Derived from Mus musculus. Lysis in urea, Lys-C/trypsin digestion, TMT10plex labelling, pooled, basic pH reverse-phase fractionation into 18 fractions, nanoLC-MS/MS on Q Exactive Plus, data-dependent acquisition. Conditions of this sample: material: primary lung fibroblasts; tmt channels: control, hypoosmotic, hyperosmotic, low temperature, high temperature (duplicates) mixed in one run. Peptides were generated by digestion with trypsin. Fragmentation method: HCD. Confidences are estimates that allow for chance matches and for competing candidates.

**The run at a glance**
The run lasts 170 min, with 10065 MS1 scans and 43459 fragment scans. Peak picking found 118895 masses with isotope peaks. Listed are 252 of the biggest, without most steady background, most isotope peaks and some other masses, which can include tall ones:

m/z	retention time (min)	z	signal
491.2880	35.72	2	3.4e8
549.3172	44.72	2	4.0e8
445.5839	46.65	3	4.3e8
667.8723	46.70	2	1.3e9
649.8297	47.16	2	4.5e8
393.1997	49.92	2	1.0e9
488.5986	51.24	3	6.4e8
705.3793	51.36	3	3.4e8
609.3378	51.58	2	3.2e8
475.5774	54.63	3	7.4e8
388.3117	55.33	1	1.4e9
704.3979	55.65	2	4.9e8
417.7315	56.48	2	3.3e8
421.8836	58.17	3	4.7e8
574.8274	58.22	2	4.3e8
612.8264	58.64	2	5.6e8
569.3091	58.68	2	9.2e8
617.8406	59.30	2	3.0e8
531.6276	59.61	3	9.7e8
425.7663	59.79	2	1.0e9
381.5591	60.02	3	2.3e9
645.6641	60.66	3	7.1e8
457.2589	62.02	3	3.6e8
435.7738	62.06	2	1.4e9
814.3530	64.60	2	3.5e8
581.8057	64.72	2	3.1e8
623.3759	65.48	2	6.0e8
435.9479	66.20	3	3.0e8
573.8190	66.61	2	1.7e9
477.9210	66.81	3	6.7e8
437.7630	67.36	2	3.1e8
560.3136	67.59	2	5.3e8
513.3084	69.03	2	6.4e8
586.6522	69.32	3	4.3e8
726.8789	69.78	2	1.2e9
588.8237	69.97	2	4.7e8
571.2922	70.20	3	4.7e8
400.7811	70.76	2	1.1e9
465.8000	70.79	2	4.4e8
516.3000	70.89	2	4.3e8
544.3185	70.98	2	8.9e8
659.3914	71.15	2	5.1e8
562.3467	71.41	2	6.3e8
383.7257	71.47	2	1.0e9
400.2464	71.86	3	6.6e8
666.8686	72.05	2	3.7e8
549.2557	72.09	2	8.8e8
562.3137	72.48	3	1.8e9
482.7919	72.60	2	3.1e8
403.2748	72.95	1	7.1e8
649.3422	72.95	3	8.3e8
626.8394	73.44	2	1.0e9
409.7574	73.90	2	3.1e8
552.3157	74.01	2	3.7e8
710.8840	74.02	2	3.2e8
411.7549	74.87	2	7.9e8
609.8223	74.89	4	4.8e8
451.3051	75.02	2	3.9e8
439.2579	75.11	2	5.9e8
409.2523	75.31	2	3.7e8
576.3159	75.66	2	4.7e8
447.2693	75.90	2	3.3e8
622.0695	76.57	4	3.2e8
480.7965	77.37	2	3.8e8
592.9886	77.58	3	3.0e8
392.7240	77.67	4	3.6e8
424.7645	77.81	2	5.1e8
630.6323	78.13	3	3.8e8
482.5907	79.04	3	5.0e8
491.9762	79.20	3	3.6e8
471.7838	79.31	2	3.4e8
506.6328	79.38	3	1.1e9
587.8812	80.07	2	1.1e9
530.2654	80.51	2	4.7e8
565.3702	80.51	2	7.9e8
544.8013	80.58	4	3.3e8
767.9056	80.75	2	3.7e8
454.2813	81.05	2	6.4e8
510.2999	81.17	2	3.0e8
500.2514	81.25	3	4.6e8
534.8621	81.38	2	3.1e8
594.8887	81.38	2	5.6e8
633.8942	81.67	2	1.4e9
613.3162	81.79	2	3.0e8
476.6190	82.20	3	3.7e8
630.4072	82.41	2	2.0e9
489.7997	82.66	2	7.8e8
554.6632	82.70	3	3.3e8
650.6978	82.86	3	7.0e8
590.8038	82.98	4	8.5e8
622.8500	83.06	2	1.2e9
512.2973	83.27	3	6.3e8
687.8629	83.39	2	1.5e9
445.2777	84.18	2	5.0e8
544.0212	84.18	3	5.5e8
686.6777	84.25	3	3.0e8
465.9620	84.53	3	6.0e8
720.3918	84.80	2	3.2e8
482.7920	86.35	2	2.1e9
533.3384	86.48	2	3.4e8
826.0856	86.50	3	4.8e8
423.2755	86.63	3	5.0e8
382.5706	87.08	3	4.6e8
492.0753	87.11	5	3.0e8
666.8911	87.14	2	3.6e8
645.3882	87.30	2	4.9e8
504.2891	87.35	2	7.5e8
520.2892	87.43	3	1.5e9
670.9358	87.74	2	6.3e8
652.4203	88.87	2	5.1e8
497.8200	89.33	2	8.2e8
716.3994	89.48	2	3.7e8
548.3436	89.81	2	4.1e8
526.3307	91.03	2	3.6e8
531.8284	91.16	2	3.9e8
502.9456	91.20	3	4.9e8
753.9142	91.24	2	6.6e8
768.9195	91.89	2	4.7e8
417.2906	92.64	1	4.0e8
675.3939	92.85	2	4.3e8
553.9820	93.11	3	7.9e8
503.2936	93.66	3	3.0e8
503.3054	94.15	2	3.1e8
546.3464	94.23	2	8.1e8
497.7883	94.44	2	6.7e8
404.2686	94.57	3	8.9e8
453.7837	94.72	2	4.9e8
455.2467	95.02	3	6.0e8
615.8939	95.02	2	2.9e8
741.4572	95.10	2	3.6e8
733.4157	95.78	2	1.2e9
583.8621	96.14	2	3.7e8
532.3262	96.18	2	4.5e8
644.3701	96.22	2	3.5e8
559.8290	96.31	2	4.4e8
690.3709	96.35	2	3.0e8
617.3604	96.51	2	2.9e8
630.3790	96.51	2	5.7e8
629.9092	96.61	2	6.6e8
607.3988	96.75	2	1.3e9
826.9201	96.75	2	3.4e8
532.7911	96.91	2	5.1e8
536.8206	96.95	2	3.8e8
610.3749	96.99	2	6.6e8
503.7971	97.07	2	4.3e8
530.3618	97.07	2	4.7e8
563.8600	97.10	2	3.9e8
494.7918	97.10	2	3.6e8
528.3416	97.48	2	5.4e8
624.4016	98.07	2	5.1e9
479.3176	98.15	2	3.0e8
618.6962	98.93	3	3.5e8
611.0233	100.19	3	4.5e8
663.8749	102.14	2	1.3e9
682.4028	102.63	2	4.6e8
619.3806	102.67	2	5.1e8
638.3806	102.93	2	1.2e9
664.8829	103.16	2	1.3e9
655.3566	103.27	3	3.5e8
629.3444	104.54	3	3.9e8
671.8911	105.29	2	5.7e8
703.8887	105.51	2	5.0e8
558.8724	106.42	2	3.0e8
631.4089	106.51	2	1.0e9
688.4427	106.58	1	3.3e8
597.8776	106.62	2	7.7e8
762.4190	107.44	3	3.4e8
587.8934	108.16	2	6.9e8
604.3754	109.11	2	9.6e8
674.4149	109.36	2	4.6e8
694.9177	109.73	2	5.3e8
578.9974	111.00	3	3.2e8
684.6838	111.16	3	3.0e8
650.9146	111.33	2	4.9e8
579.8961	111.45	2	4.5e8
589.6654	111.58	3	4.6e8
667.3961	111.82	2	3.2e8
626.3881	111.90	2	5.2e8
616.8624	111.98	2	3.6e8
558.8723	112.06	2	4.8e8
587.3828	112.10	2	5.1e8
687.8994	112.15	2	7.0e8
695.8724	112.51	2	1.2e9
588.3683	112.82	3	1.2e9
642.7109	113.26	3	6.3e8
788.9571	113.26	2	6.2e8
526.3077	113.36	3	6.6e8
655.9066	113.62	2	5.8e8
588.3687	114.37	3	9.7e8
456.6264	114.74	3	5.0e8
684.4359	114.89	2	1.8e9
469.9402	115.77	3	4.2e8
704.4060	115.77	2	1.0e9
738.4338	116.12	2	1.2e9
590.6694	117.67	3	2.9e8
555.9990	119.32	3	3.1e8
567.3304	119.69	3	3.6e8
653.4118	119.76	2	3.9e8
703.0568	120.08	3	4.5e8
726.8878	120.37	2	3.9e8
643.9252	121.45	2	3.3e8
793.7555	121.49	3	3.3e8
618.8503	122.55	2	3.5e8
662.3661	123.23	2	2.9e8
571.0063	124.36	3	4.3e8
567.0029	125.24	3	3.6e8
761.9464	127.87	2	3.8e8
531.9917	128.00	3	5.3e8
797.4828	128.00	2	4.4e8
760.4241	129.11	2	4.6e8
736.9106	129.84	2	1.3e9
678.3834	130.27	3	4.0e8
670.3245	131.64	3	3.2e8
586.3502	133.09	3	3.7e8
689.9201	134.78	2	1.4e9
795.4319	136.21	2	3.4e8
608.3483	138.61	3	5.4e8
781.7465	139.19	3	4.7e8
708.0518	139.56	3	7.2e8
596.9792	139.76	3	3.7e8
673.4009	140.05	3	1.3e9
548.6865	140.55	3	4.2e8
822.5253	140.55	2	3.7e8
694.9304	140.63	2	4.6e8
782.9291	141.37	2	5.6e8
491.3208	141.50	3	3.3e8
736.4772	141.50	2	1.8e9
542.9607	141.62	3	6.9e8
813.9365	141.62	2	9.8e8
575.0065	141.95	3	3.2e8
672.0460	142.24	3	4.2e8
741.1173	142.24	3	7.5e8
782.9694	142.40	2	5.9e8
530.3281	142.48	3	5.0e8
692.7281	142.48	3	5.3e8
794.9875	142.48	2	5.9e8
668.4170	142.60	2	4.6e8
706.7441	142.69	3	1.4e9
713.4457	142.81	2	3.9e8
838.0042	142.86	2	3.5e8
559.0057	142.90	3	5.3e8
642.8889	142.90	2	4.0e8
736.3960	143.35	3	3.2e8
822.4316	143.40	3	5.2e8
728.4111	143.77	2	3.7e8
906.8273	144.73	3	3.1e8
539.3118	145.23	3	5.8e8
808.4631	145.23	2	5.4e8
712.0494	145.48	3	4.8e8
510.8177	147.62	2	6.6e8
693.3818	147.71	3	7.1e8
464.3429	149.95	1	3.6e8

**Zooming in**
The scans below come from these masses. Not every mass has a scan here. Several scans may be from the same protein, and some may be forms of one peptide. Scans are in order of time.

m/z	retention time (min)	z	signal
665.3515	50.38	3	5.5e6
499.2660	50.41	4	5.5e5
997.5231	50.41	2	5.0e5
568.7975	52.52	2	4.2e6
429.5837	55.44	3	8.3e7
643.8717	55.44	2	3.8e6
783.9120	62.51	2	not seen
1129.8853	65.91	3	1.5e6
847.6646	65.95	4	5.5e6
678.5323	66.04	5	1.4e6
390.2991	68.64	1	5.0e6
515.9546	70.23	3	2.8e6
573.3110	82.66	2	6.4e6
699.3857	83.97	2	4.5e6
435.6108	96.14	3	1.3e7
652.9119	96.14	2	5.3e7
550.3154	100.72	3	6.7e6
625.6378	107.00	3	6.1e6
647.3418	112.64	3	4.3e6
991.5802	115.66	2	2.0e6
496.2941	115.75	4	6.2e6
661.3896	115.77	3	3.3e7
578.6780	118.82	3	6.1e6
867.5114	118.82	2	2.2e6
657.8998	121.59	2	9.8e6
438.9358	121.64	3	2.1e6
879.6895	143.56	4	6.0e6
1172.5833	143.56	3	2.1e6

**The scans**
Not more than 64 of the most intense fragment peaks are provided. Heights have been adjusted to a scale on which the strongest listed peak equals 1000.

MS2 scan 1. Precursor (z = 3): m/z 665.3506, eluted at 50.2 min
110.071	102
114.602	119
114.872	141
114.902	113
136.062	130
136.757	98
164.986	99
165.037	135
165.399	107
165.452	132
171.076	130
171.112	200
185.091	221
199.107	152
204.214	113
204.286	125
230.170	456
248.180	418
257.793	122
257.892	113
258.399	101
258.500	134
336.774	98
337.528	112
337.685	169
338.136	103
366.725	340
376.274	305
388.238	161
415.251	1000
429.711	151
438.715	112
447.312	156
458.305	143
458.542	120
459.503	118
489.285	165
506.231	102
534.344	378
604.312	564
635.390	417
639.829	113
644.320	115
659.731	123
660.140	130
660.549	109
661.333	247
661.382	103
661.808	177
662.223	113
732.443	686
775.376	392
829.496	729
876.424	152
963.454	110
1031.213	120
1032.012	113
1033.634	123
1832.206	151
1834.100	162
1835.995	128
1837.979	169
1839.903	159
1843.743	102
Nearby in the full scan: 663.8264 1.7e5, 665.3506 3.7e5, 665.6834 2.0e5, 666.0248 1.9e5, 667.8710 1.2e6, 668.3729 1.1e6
Annotation:
376.274	y1
447.312	y2
534.344	y3
635.390	y4
732.443	y5
366.725	y5^2
829.496	y6
415.251	y6^2
388.238	b2
489.285	b3
604.312	b4
661.333	b5
775.376	b6
876.424	b7
963.454	b8
171.112	internal-TP-CO
199.107	internal-TP
230.170	intact tag
First choice: (+229.16)-SATDGNTSTTPPTSAK(+229.16) (0.99)
Source protein: Cullin-4B (Cul4b, A2A432)

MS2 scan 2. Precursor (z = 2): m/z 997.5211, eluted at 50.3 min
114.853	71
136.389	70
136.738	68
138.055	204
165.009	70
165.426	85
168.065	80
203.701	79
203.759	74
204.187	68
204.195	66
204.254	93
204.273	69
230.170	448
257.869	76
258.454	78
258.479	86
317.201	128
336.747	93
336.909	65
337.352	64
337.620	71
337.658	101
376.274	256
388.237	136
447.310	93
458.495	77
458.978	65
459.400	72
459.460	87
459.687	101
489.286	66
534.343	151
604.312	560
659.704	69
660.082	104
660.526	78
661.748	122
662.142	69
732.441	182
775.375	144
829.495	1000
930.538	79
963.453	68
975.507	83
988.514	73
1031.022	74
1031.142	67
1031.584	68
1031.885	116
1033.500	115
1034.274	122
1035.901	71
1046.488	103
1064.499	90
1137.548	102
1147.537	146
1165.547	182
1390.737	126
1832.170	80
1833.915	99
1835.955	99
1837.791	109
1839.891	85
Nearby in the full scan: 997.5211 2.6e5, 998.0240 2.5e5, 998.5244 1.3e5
Same neutral mass as scan 1, in a different charge state and at about the same time. Shared peaks include scan 1's b4, b6, b8, y1, y2, y3, y5 and y6.
Annotation:
376.274	y1
447.310	y2
534.343	y3
732.441	y5
829.495	y6
930.538	y7
1031.584	y8
1390.737	y12
317.201	b1
388.237	b2
489.286	b3
604.312	b4
775.375	b6
963.453	b8
1064.499	b9
1165.547	b10
1046.488	b9-H2O
1147.537	b10-H2O
1137.548	a10
988.514	precursor-H2O^2
230.170	intact tag
First choice: (+229.16)-SATDGNTSTTPPTSAK(+229.16) (0.99)
Source protein: Cullin-4B (Cul4b, A2A432)

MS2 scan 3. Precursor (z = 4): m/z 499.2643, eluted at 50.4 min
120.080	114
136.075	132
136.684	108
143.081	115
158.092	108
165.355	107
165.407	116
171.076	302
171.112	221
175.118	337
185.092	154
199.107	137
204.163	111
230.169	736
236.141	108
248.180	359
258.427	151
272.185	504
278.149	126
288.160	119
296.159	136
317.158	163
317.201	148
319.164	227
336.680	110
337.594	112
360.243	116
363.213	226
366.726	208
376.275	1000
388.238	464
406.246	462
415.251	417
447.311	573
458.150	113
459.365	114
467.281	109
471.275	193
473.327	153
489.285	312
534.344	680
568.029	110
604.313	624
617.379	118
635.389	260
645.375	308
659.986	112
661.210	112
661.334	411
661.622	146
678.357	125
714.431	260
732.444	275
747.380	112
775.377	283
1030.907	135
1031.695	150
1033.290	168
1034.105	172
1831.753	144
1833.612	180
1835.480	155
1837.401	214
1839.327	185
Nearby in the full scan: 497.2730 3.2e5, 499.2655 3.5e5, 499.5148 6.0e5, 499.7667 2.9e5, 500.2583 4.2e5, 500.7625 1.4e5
The same neutral mass as scan 2, at another charge and at about the same time. Recurring here: scan 2's b2, b3, b4, b6, y1, y2, y3 and y5.
Annotation:
376.275	y1
447.311	y2
534.344	y3
635.389	y4
732.444	y5
366.726	y5^2
415.251	y6^2
317.201	b1
388.238	b2
489.285	b3
604.313	b4
661.334	b5
775.377	b6
617.379	y4-H2O
714.431	y5-H2O
406.246	y6-H2O^2
471.275	b3-H2O
360.243	a2
747.380	a6
171.112	internal-TP-CO
199.107	internal-TP
278.149	internal-TPP-H2O
296.159	internal-TPP
230.169	intact tag
First choice: (+229.16)-SATDGNTSTTPPTSAK(+229.16) (0.99)
Source protein: Cullin-4B (Cul4b, A2A432)

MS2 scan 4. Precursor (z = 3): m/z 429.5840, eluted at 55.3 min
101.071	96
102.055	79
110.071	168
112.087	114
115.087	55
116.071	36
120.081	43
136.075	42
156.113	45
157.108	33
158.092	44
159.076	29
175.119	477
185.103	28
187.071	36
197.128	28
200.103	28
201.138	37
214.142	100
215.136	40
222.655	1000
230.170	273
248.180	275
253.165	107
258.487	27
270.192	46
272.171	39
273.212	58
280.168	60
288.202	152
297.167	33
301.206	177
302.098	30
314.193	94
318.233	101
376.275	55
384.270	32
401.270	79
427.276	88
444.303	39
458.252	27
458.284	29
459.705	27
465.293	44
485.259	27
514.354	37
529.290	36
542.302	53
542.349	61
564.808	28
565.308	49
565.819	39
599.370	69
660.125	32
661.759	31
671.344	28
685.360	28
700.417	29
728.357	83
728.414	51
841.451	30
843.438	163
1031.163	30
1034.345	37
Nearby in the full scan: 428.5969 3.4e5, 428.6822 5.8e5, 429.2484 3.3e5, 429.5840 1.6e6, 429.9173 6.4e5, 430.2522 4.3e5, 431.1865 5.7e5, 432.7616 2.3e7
Annotation:
175.119	y1
444.303	y3
222.655	y3^2
280.168	y4^2
301.206	b1
542.349	b3
599.370	b4
728.414	b5
843.438	b6
157.108	y1-H2O
158.092	y1-NH3
314.193	y2-NH3
427.276	y3-NH3
214.142	y3-NH3^2
542.302	y4-NH3
671.344	y5-NH3
841.451	y7-NH3
485.259	y8-NH3^2
273.212	a1
401.270	a2
514.354	a3
700.417	a5
159.076	internal-GE-CO
187.071	internal-GE
270.192	internal-IR
302.098	internal-GED
101.071	Imm-Q
102.055	Imm-E
112.087	Imm-R-NH3
230.170	intact tag
First choice: (+229.16)-AQLGEDIRR (0.99)
Source protein: TFG protein (Tfg, Q9Z1A1)

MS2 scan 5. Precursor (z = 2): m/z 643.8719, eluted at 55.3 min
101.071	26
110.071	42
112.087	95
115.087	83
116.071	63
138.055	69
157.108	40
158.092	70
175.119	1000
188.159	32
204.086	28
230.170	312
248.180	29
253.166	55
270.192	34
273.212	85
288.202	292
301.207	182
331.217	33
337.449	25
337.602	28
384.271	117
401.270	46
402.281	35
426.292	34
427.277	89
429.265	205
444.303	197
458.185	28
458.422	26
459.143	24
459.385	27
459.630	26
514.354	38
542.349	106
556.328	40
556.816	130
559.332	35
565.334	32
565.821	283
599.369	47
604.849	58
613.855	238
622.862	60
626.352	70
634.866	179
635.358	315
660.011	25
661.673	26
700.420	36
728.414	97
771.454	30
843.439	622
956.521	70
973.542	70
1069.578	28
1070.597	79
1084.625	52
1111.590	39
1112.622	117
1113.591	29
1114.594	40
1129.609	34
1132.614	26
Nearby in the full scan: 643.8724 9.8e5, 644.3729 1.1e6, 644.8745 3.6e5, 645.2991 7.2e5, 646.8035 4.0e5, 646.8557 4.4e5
Same neutral mass as scan 4, at another charge and at about the same time. Recurring here: that scan's b1, b3, b4, b5, b6, y1 and y3.
Annotation:
175.119	y1
331.217	y2
444.303	y3
559.332	y4
301.207	b1
429.265	b2
542.349	b3
599.369	b4
728.414	b5
843.439	b6
956.521	b7
1112.622	b8
556.816	b8^2
157.108	y1-H2O
158.092	y1-NH3
426.292	y3-H2O
427.277	y3-NH3
273.212	a1
401.270	a2
514.354	a3
700.420	a5
1084.625	a8
634.866	precursor-H2O^2
635.358	precursor-NH3^2
270.192	internal-IR
101.071	Imm-Q
112.087	Imm-R-NH3
230.170	intact tag
First choice: (+229.16)-AQLGEDIRR (0.99)
Source protein: TFG protein (Tfg, Q9Z1A1)

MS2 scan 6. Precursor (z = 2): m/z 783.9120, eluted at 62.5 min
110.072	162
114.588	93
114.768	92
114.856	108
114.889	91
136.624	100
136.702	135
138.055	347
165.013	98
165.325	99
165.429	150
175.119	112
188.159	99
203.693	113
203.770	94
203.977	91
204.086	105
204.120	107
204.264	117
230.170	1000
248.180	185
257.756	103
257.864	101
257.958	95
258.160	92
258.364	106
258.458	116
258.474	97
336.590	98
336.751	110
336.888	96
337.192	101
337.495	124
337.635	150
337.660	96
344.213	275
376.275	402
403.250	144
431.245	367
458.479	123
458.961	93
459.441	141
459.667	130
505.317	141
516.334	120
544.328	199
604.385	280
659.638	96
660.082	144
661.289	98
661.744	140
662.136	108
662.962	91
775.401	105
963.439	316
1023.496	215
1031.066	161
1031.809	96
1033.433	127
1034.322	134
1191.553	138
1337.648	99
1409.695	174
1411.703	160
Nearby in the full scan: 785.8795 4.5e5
Annotation:
376.275	y1
505.317	y2
604.385	y3
1023.496	y7
344.213	b1
431.245	b2
544.328	b3
963.439	b7
1191.553	b9
403.250	a2
516.334	a3
775.401	precursor-NH3^2
230.170	intact tag
First choice: (+229.16)-NSIGC(+57.02)SDVEK(+229.16) (0.99)
Source protein: PAX3- and PAX7-binding protein 1 (Paxbp1, P58501)

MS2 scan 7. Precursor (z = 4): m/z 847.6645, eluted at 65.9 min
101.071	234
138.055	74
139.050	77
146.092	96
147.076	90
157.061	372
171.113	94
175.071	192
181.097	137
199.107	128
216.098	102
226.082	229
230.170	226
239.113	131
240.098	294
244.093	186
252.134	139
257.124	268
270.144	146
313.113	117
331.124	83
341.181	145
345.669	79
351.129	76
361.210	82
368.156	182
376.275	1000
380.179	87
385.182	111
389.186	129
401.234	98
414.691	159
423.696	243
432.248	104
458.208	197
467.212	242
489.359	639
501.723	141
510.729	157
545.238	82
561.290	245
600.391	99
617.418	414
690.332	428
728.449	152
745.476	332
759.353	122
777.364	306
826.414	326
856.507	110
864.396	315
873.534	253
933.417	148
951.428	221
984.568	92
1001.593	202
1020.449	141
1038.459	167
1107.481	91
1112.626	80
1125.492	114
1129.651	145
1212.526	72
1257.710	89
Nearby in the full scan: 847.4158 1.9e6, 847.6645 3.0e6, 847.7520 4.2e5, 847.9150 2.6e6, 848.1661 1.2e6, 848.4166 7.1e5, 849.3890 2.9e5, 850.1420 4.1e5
Annotation:
376.275	y1
489.359	y2
617.418	y3
745.476	y4
873.534	y5
1001.593	y6
1129.651	y7
1257.710	y8
361.210	b1
432.248	b2
561.290	b3
690.332	b4
777.364	b5
864.396	b6
951.428	b7
1038.459	b8
1125.492	b9
1212.526	b10
600.391	y3-NH3
728.449	y4-NH3
856.507	y5-NH3
984.568	y6-NH3
1112.626	y7-NH3
759.353	b5-H2O
933.417	b7-H2O
1020.449	b8-H2O
1107.481	b9-H2O
147.076	internal-SS-CO
157.061	internal-SS-H2O
171.113	internal-PT-CO
175.071	internal-SS
181.097	internal-PT-H2O
199.107	internal-PT
216.098	internal-SQ
252.134	internal-PTA-H2O
257.124	internal-QQ
270.144	internal-PTA
341.181	internal-PTAA
385.182	internal-QQQ
101.071	Imm-Q
230.170	intact tag
First choice: (+229.16)-MAEESSSSSSSSSPTAATSQQQQQQQLK(+229.16) via the M+1 peak (0.98)
Source protein: Cullin-4B (Cul4b, A2A432)

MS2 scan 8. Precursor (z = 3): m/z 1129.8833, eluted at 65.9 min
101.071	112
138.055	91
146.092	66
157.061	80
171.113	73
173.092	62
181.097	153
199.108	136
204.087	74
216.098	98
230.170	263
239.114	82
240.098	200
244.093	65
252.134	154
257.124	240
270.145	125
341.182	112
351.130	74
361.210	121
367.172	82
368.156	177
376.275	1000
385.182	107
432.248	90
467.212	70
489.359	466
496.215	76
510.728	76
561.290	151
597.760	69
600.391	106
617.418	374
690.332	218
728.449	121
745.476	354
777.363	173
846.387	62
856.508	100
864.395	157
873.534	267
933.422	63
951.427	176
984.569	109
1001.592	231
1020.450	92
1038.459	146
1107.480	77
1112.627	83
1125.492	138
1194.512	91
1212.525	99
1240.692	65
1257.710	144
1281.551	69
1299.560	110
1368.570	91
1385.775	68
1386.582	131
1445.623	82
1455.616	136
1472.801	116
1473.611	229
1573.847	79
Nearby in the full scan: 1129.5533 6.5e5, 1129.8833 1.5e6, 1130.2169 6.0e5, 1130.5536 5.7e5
Annotation:
376.275	y1
489.359	y2
617.418	y3
745.476	y4
873.534	y5
1001.592	y6
1257.710	y8
1385.775	y9
1472.801	y10
1573.847	y11
361.210	b1
432.248	b2
561.290	b3
690.332	b4
777.363	b5
864.395	b6
951.427	b7
1038.459	b8
1125.492	b9
1212.525	b10
1299.560	b11
1386.582	b12
1473.611	b13
600.391	y3-NH3
728.449	y4-NH3
856.508	y5-NH3
984.569	y6-NH3
1112.627	y7-NH3
1240.692	y8-NH3
846.387	b6-H2O
933.422	b7-H2O
1020.450	b8-H2O
1107.480	b9-H2O
1194.512	b10-H2O
1281.551	b11-H2O
1368.570	b12-H2O
1455.616	b13-H2O
1445.623	a13
171.113	internal-PT-CO
173.092	internal-TA
181.097	internal-PT-H2O
199.108	internal-PT
216.098	internal-SQ
252.134	internal-PTA-H2O
257.124	internal-QQ
270.145	internal-PTA
341.182	internal-PTAA
385.182	internal-QQQ
101.071	Imm-Q
230.170	intact tag
First choice: (+229.16)-MAEESSSSSSSSSPTAATSQQQQQQQLK(+229.16) via the M+1 peak (0.99)
Source protein: Cullin-4B (Cul4b, A2A432)

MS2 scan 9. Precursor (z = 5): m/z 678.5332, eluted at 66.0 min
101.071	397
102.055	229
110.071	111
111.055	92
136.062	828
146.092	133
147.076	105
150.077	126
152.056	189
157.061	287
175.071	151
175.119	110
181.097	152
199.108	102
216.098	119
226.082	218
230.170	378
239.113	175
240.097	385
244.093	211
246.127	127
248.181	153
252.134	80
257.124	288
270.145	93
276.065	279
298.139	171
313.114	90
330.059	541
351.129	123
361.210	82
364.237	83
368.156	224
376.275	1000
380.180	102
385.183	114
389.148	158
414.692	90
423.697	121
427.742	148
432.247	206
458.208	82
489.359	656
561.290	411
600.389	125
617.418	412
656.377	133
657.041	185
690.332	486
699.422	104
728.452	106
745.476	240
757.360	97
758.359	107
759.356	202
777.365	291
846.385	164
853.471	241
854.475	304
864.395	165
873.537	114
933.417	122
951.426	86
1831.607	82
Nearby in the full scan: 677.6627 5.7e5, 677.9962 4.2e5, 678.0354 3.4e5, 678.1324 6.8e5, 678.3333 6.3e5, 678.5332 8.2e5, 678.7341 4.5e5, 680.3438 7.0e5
Annotation:
376.275	y1
489.359	y2
617.418	y3
745.476	y4
873.537	y5
361.210	b1
432.247	b2
561.290	b3
690.332	b4
777.365	b5
864.395	b6
951.426	b7
600.389	y3-NH3
728.452	y4-NH3
759.356	b5-H2O
846.385	b6-H2O
933.417	b7-H2O
252.134	internal-PTA-H2O
270.145	internal-PTA
385.183	internal-QQQ
101.071	Imm-Q
102.055	Imm-E
230.170	intact tag
First choice: (+229.16)-MAEESSSSSSSSSPTAATSQQQQQQQLK(+229.16) via the M+2 peak (0.85)
Source protein: Cullin-4B (Cul4b, A2A432)

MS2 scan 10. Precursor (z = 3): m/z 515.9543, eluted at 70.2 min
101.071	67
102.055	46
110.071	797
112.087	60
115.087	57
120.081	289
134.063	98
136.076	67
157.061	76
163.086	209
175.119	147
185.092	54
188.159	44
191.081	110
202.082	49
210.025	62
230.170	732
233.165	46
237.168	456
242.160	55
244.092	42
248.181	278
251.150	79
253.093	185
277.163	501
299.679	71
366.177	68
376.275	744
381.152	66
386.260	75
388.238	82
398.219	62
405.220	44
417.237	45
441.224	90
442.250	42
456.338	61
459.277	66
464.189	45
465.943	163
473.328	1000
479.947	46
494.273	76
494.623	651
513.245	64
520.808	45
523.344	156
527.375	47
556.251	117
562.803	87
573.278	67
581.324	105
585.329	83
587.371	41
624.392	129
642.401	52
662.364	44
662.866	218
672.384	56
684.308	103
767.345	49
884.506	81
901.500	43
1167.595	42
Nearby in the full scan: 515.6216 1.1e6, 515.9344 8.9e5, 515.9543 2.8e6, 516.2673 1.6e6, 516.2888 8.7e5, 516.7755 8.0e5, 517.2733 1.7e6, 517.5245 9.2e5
Annotation:
376.275	y1
523.344	y2
624.392	y3
884.506	y5
520.808	y6^2
585.329	y7^2
442.250	b2-CH4SO
494.623	precursor-CH4SO^3
102.055	Imm-E
112.087	Imm-R-NH3
120.081	Imm-F
136.076	Imm-Y
230.170	intact tag
First choice: (+229.16)-M(+15.99)ERPYTFK(+229.16) (0.99)
Source protein: E3 ubiquitin-protein ligase NEDD4 (Nedd4, P46935) (or a close relative)

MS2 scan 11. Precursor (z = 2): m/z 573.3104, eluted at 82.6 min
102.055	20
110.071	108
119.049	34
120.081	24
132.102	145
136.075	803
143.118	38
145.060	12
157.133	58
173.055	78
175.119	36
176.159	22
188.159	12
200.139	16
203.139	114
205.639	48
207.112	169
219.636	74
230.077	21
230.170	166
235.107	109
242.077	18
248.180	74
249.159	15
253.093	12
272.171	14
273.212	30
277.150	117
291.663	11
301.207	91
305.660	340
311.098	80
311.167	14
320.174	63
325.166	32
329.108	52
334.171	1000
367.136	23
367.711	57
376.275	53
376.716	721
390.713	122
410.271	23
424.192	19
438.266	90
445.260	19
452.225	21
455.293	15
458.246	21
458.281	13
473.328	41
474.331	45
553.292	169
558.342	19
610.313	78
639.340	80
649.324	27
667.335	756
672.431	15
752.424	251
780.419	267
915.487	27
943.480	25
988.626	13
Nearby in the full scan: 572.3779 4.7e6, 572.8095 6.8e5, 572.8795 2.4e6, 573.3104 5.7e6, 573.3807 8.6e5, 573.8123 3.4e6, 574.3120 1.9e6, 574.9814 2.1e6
Annotation:
132.102	y1
203.139	y2
301.207	b1
438.266	b2
553.292	b3
610.313	b4
305.660	b4^2
667.335	b5
334.171	b5^2
780.419	b6
390.713	b6^2
943.480	b7
649.324	b5-H2O
325.166	b5-H2O^2
273.212	a1
410.271	a2
639.340	a5
752.424	a6
915.487	a7
145.060	internal-DG-CO
173.055	internal-DG
207.112	internal-YA-CO
230.077	internal-DGG
235.107	internal-YA
253.093	internal-HD
367.136	internal-HDGG
110.071	Imm-H
136.075	Imm-Y
230.170	intact tag
First choice: (+229.16)-AHDGGIYAI (0.99)
Source protein: WD repeat-containing protein 1 (Wdr1, O88342)

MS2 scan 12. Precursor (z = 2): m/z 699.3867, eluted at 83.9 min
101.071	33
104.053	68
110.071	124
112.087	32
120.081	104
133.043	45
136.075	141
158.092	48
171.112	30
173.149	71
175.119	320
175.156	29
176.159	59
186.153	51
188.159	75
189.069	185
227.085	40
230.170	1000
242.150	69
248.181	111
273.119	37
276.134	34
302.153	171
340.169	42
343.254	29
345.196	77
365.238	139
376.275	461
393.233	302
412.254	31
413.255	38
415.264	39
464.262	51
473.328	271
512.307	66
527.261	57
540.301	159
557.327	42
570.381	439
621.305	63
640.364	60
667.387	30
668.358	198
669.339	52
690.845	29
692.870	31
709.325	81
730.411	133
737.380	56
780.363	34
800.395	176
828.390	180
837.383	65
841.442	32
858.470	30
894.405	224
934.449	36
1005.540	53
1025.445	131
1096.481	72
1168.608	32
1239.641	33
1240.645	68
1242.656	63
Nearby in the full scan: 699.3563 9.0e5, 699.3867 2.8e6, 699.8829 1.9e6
Annotation:
376.275	y1
473.328	y2
570.381	y3
730.411	y4
858.470	y5
1005.540	y6
393.233	b1
540.301	b2
668.358	b3
828.390	b4
841.442	y5-NH3
365.238	a1
512.307	a2
640.364	a3
800.395	a4
101.071	Imm-Q
120.081	Imm-F
133.043	Imm-C(cam)
136.075	Imm-Y
230.170	intact tag
First choice: (+229.16)-YFQC(+57.02)PPK(+229.16) (0.99)
Source protein: CAP-Gly domain-containing linker protein 2 (Clip2, Q9Z0H8)

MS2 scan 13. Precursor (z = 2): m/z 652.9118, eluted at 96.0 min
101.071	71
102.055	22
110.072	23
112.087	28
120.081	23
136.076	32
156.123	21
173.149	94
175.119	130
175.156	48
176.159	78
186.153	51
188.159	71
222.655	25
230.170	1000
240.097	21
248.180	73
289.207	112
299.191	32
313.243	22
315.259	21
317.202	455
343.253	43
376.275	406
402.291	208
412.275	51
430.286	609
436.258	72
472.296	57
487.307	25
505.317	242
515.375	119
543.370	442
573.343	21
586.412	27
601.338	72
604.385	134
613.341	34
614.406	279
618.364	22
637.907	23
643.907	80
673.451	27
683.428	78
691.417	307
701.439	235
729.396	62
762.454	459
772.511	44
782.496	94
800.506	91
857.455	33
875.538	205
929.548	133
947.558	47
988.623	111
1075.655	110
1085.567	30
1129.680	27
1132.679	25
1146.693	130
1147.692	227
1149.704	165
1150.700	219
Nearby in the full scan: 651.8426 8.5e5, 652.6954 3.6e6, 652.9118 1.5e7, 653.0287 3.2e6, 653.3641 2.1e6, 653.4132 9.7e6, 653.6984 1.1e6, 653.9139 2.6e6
Annotation:
376.275	y1
505.317	y2
604.385	y3
691.417	y4
762.454	y5
875.538	y6
988.623	y7
317.202	b1
430.286	b2
543.370	b3
614.406	b4
701.439	b5
800.506	b6
929.548	b7
487.307	y2-H2O
412.275	b2-H2O
683.428	b5-H2O
782.496	b6-H2O
289.207	a1
402.291	a2
515.375	a3
586.412	a4
772.511	a6
643.907	precursor-H2O^2
102.055	Imm-E
230.170	intact tag
First choice: (+229.16)-SLIASVEK(+229.16) (0.99)
Source protein: Cullin-4B (Cul4b, A2A432)

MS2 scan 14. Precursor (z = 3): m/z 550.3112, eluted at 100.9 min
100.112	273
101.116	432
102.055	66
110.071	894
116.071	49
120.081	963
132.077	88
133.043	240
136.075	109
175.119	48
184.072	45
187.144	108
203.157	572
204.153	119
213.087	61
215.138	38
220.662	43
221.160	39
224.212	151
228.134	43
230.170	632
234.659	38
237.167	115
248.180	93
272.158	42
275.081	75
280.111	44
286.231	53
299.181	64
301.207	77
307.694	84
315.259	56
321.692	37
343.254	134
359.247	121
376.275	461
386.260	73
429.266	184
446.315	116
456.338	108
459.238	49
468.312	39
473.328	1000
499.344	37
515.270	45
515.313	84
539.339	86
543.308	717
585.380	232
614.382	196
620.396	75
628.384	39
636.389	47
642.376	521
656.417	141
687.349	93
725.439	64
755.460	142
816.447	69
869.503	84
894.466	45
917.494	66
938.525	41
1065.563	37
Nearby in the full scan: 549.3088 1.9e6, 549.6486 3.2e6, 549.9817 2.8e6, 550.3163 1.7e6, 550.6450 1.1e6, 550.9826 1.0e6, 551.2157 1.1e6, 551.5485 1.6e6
Annotation:
376.275	y1
473.328	y2
237.167	y2^2
620.396	y3
894.466	y5
301.207	b1
429.266	b2
543.308	b3
642.376	b4
755.460	b5
869.503	b6
359.247	y1-NH3
515.313	a3
614.382	a4
228.134	internal-IN
275.081	internal-NC(+57.02)
120.081	Imm-F
133.043	Imm-C(cam)
230.170	intact tag
First choice: (+229.16)-AQNVINC(+57.02)FPK(+229.16) (0.99)
Source protein: PAX3- and PAX7-binding protein 1 (Paxbp1, P58501)

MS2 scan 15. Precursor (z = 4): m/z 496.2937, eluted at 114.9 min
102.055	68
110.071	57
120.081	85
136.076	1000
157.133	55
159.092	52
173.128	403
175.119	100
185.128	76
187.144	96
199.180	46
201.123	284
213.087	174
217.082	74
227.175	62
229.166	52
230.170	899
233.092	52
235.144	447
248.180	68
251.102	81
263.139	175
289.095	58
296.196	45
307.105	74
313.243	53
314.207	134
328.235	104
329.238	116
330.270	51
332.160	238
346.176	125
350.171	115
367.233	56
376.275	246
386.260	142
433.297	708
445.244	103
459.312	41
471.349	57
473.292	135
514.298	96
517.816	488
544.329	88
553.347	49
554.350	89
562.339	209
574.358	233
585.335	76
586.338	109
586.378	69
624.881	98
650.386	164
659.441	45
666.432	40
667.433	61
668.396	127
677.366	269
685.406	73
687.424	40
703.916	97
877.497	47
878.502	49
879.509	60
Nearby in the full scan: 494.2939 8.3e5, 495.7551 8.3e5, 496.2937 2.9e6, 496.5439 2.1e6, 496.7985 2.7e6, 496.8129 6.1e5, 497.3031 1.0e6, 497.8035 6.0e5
Annotation:
376.275	y1
433.297	y2
562.339	y3
677.366	y4
517.816	y5^2
574.358	y6^2
624.881	y7^2
668.396	y8^2
703.916	y9^2
263.139	b2
350.171	b3
544.329	y3-H2O
332.160	b3-H2O
445.244	b4-H2O
235.144	a2
157.133	internal-LA-CO
173.128	internal-SI-CO
185.128	internal-LA
199.180	internal-IL-CO
201.123	internal-SI
227.175	internal-IL
233.092	internal-YS-H2O
251.102	internal-YS
296.196	internal-SIL-H2O
314.207	internal-SIL
471.349	internal-LK(+229.16)
473.292	internal-K(+229.16)D
586.378	internal-LK(+229.16)D
687.424	internal-TLK(+229.16)D
102.055	Imm-E
136.076	Imm-Y
230.170	intact tag
First choice: VYSILASTLK(+229.16)DEGK(+229.16) (0.99)
Source protein: WD repeat-containing protein 1 (Wdr1, O88342)

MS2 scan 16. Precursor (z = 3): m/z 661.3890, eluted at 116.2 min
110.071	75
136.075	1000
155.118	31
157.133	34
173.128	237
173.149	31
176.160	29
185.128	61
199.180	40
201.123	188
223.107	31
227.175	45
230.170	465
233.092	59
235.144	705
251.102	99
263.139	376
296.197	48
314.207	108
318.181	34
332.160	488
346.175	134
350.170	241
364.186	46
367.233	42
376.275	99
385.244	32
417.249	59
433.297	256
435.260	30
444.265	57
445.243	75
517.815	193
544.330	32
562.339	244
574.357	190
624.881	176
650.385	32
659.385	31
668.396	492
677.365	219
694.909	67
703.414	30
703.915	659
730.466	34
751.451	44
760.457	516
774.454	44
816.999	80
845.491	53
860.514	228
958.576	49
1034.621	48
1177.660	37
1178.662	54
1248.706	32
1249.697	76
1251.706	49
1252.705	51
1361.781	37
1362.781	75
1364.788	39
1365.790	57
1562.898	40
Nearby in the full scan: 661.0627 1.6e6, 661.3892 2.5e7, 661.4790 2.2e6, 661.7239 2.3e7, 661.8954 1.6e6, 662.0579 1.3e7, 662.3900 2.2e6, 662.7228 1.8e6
Same neutral mass as scan 15, in a different charge state. The peaks in common include scan 15's y2, y3, y4, y5^2, y6^2, y7^2, y8^2 and y9^2.
Annotation:
376.275	y1
433.297	y2
562.339	y3
677.365	y4
1034.621	y5
517.815	y5^2
574.357	y6^2
624.881	y7^2
668.396	y8^2
703.915	y9^2
760.457	y10^2
816.999	y11^2
860.514	y12^2
263.139	b2
350.170	b3
544.330	y3-H2O
659.385	y8-H2O^2
694.909	y9-H2O^2
751.451	y10-H2O^2
332.160	b3-H2O
445.243	b4-H2O
235.144	a2
157.133	internal-LA-CO
173.128	internal-SI-CO
185.128	internal-LA
199.180	internal-IL-CO
201.123	internal-SI
223.107	internal-YS-CO
227.175	internal-IL
233.092	internal-YS-H2O
251.102	internal-YS
296.197	internal-SIL-H2O
314.207	internal-SIL
346.175	internal-YSI-H2O
364.186	internal-YSI
385.244	internal-SILA
136.075	Imm-Y
230.170	intact tag
First choice: VYSILASTLK(+229.16)DEGK(+229.16) (0.99)
Source protein: WD repeat-containing protein 1 (Wdr1, O88342)

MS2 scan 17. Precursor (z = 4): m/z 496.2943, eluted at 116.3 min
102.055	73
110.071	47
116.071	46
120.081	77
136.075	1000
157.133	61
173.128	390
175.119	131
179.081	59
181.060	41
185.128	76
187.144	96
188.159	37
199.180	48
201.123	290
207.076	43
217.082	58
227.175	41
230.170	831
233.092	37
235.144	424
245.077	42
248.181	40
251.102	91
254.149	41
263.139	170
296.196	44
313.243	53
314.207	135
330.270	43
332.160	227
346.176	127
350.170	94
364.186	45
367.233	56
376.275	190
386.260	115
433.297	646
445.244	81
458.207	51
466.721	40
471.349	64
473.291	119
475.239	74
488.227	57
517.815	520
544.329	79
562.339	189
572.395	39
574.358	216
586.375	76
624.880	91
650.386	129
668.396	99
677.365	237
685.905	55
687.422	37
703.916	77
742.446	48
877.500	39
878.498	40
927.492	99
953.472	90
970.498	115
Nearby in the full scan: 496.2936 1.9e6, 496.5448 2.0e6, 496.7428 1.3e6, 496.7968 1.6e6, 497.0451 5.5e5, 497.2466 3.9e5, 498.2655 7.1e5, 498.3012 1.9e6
Same precursor as scan 15. The peaks in common include that scan's y2, y3, y4, y5^2, y6^2, y7^2, y8^2 and y9^2.
Annotation:
376.275	y1
433.297	y2
562.339	y3
677.365	y4
517.815	y5^2
574.358	y6^2
624.880	y7^2
668.396	y8^2
703.916	y9^2
263.139	b2
350.170	b3
544.329	y3-H2O
332.160	b3-H2O
445.244	b4-H2O
235.144	a2
157.133	internal-LA-CO
173.128	internal-SI-CO
185.128	internal-LA
199.180	internal-IL-CO
201.123	internal-SI
217.082	internal-DE-CO
227.175	internal-IL
233.092	internal-YS-H2O
245.077	internal-DE
251.102	internal-YS
296.196	internal-SIL-H2O
314.207	internal-SIL
346.176	internal-YSI-H2O
364.186	internal-YSI
471.349	internal-LK(+229.16)
473.291	internal-K(+229.16)D
572.395	internal-TLK(+229.16)
586.375	internal-LK(+229.16)D
687.422	internal-TLK(+229.16)D
102.055	Imm-E
136.075	Imm-Y
230.170	intact tag
First choice: VYSILASTLK(+229.16)DEGK(+229.16) (0.99)
Source protein: WD repeat-containing protein 1 (Wdr1, O88342)

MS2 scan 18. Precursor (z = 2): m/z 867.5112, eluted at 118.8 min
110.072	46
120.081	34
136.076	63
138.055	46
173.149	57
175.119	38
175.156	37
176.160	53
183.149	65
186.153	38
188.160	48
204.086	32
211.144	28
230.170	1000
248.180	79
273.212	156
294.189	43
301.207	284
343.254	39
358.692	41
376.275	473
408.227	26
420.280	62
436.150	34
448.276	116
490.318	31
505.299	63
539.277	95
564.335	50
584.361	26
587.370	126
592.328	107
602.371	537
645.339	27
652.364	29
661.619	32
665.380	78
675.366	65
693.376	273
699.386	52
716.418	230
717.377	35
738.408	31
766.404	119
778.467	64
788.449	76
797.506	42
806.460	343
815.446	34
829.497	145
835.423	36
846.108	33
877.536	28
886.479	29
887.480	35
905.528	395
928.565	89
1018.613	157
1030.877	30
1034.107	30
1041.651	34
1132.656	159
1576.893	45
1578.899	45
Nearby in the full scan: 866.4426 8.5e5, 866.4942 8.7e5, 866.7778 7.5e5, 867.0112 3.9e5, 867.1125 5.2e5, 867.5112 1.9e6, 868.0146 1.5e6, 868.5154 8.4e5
Annotation:
376.275	y1
602.371	y3
716.418	y4
829.497	y5
928.565	y6
1041.651	y7
301.207	b1
448.276	b2
505.299	b3
592.328	b4
693.376	b5
806.460	b6
905.528	b7
1018.613	b8
1132.656	b9
584.361	y3-H2O
699.386	y4-NH3
675.366	b5-H2O
788.449	b6-H2O
273.212	a1
420.280	a2
564.335	a4
665.380	a5
778.467	a6
877.536	a7
120.081	Imm-F
230.170	intact tag
First choice: (+229.16)-AFGSTIVINPEK(+229.16) (0.99)
Source protein: Cullin-4B (Cul4b, A2A432)

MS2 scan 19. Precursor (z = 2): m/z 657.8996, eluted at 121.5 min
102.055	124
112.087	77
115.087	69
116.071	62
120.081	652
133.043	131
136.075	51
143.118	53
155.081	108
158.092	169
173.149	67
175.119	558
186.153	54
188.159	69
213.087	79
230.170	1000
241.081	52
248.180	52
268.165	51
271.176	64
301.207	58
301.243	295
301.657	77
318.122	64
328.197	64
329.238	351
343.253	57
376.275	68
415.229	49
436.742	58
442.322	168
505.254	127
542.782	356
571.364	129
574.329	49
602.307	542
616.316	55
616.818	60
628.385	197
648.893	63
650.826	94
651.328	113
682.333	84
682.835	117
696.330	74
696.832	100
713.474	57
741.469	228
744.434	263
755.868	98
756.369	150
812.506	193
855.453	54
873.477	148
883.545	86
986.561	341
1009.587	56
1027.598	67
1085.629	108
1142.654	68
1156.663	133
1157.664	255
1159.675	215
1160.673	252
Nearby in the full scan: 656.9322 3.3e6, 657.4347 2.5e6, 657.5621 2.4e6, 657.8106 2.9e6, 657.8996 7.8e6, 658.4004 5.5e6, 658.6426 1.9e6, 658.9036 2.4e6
Annotation:
175.119	y1
574.329	y6
744.434	y8
873.477	y9
986.561	y10
329.238	b1
442.322	b2
571.364	b3
628.385	b4
741.469	b5
812.506	b6
883.545	b7
1027.598	b9
158.092	y1-NH3
271.176	y2-NH3
328.197	y3-NH3
415.229	y4-NH3
1009.587	b9-H2O
301.243	a1
713.474	a5
648.893	precursor-H2O^2
102.055	Imm-E
112.087	Imm-R-NH3
230.170	intact tag
First choice: (+229.16)-VLEGLAASGLR (0.99)
Source protein: tRNA (guanine(26)-N(2))-dimethyltransferase (Trmt1, Q3TX08)

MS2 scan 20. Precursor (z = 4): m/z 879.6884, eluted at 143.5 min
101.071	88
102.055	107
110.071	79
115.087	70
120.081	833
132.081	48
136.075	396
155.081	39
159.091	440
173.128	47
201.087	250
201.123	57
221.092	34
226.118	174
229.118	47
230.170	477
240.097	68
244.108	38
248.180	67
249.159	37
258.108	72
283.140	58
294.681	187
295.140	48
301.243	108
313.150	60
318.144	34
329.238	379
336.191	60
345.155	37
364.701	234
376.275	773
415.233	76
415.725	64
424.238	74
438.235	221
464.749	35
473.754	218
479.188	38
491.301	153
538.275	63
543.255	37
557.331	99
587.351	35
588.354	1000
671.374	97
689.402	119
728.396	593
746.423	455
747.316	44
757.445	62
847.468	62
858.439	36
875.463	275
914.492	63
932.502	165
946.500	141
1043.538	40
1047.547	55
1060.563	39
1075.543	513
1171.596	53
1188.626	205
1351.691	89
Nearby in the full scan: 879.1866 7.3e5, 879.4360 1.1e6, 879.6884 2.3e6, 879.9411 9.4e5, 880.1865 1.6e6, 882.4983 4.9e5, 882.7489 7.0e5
Annotation:
376.275	y1
491.301	y2
588.354	y3
294.681	y3^2
689.402	y4
746.423	y5
932.502	y6
1060.563	y7
329.238	b1
557.331	b3
671.374	b4
728.396	b5
875.463	b6
946.500	b7
1075.543	b8
1188.626	b9
1351.691	b10
914.492	y6-H2O
1043.538	y7-NH3
858.439	b6-NH3
1171.596	b9-NH3
301.243	a1
847.468	a6
1047.547	a8
155.081	internal-GP
173.128	internal-TV-CO
201.087	internal-AE
201.123	internal-TV
221.092	internal-YG
226.118	internal-PQ
229.118	internal-VE
240.097	internal-EQ-H2O
244.108	internal-WG
258.108	internal-EQ
283.140	internal-GPQ
295.140	internal-PQS-H2O
313.150	internal-PQS
345.155	internal-WGT
543.255	internal-VEQW
101.071	Imm-Q
102.055	Imm-E
120.081	Imm-F
136.075	Imm-Y
159.091	Imm-W
230.170	intact tag
First choice: (+229.16)-VPMNGFAELYGSNGPQSFTVEQWGTPDK(+229.16) via the M+1 peak (0.80); or (+229.16)-VPMNGFAELYGSN(+0.98)GPQSFTVEQWGTPDK(+229.16) (0.15)
The 1 Da shift has two readings: isotope or deamidation.
Source protein: E3 ubiquitin-protein ligase NEDD4 (Nedd4, P46935)

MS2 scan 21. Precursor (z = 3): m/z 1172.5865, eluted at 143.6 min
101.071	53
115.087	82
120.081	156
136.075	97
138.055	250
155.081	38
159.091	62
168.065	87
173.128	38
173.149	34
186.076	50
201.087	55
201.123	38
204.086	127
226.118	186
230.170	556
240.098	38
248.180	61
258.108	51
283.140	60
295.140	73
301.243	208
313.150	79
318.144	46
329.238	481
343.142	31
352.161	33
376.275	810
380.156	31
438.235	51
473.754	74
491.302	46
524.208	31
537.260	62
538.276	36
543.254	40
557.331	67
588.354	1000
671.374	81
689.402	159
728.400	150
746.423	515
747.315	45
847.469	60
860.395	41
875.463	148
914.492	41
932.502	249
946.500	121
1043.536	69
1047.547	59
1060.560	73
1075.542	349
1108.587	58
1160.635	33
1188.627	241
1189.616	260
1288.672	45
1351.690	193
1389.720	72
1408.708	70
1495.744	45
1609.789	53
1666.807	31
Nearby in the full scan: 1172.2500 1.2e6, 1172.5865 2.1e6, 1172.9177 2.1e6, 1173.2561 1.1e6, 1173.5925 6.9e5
Annotation:
376.275	y1
491.302	y2
588.354	y3
689.402	y4
746.423	y5
932.502	y6
1060.560	y7
1288.672	y9
1389.720	y10
329.238	b1
557.331	b3
671.374	b4
728.400	b5
875.463	b6
946.500	b7
1075.542	b8
1188.627	b9
1351.690	b10
1408.708	b11
1495.744	b12
1609.789	b13
1666.807	b14
914.492	y6-H2O
1043.536	y7-NH3
301.243	a1
847.469	a6
1047.547	a8
1160.635	a9
155.081	internal-GP
173.128	internal-TV-CO
201.087	internal-AE
201.123	internal-TV
226.118	internal-PQ
240.098	internal-EQ-H2O
258.108	internal-EQ
283.140	internal-GPQ
295.140	internal-PQS-H2O
313.150	internal-PQS
343.142	internal-PMN
543.254	internal-VEQW
101.071	Imm-Q
120.081	Imm-F
136.075	Imm-Y
159.091	Imm-W
230.170	intact tag
First choice: (+229.16)-VPMNGFAELYGSNGPQSFTVEQWGTPDK(+229.16) via the M+1 peak (0.98)
Source protein: E3 ubiquitin-protein ligase NEDD4 (Nedd4, P46935)

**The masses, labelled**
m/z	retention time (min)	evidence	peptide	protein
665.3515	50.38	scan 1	(+229.16)-SATDGNTSTTPPTSAK(+229.16)	Cul4b
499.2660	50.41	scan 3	(+229.16)-SATDGNTSTTPPTSAK(+229.16)	Cul4b
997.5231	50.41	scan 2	(+229.16)-SATDGNTSTTPPTSAK(+229.16)	Cul4b
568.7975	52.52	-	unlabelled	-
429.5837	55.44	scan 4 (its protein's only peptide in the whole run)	(+229.16)-AQLGEDIRR	Tfg (rests on one peptide)
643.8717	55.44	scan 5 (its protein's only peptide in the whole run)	(+229.16)-AQLGEDIRR	Tfg (rests on one peptide)
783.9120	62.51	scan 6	(+229.16)-NSIGC(+57.02)SDVEK(+229.16)	Paxbp1
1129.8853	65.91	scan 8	(+229.16)-MAEESSSSSSSSSPTAATSQQQQQQQLK(+229.16) via the M+1 peak	Cul4b
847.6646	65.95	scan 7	(+229.16)-MAEESSSSSSSSSPTAATSQQQQQQQLK(+229.16) via the M+1 peak	Cul4b
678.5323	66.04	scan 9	(+229.16)-MAEESSSSSSSSSPTAATSQQQQQQQLK(+229.16) via the M+2 peak	Cul4b
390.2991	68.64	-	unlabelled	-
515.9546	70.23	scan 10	(+229.16)-M(+15.99)ERPYTFK(+229.16)	Nedd4 (or a close relative)
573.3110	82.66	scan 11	(+229.16)-AHDGGIYAI	Wdr1
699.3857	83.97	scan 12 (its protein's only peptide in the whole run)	(+229.16)-YFQC(+57.02)PPK(+229.16)	Clip2 (rests on one peptide)
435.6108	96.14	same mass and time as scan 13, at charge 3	(+229.16)-SLIASVEK(+229.16)	Cul4b
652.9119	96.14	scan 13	(+229.16)-SLIASVEK(+229.16)	Cul4b
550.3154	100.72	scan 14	(+229.16)-AQNVINC(+57.02)FPK(+229.16)	Paxbp1
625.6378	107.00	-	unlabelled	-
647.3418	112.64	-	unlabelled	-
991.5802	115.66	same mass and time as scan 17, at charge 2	VYSILASTLK(+229.16)DEGK(+229.16)	Wdr1
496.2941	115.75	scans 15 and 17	VYSILASTLK(+229.16)DEGK(+229.16)	Wdr1
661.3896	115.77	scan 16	VYSILASTLK(+229.16)DEGK(+229.16)	Wdr1
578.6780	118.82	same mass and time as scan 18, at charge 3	(+229.16)-AFGSTIVINPEK(+229.16)	Cul4b
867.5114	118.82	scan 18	(+229.16)-AFGSTIVINPEK(+229.16)	Cul4b
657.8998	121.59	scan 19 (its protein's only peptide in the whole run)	(+229.16)-VLEGLAASGLR	Trmt1 (rests on one peptide)
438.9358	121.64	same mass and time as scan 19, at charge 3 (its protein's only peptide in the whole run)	(+229.16)-VLEGLAASGLR	Trmt1 (rests on one peptide)
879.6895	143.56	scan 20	(+229.16)-VPMNGFAELYGSNGPQSFTVEQWGTPDK(+229.16) via the M+1 peak (uncertain)	Nedd4
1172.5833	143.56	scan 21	(+229.16)-VPMNGFAELYGSNGPQSFTVEQWGTPDK(+229.16) via the M+1 peak	Nedd4

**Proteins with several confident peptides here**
- Scans 1, 2, 3, 7, 8, 9, 13 and 18: 4 peptides of Cullin-4B (Cul4b, A2A432). These scans cover residues 97-112, 188-215, 496-503 and 557-568 of its 970 residues.
- Scans 6 and 14: 2 peptides of PAX3- and PAX7-binding protein 1 (Paxbp1, P58501). These scans cover residues 827-836 and 868-877 of its 919 residues.
- Scans 10, 20 and 21: 2 peptides of E3 ubiquitin-protein ligase NEDD4 (Nedd4, P46935). These scans cover residues 179-186 and 820-847 of its 887 residues. 1 of the peptides could also come from a close relative.
- Scans 11, 15, 16 and 17: 2 peptides of WD repeat-containing protein 1 (Wdr1, O88342). These scans cover residues 232-240 and 471-484 of its 606 residues.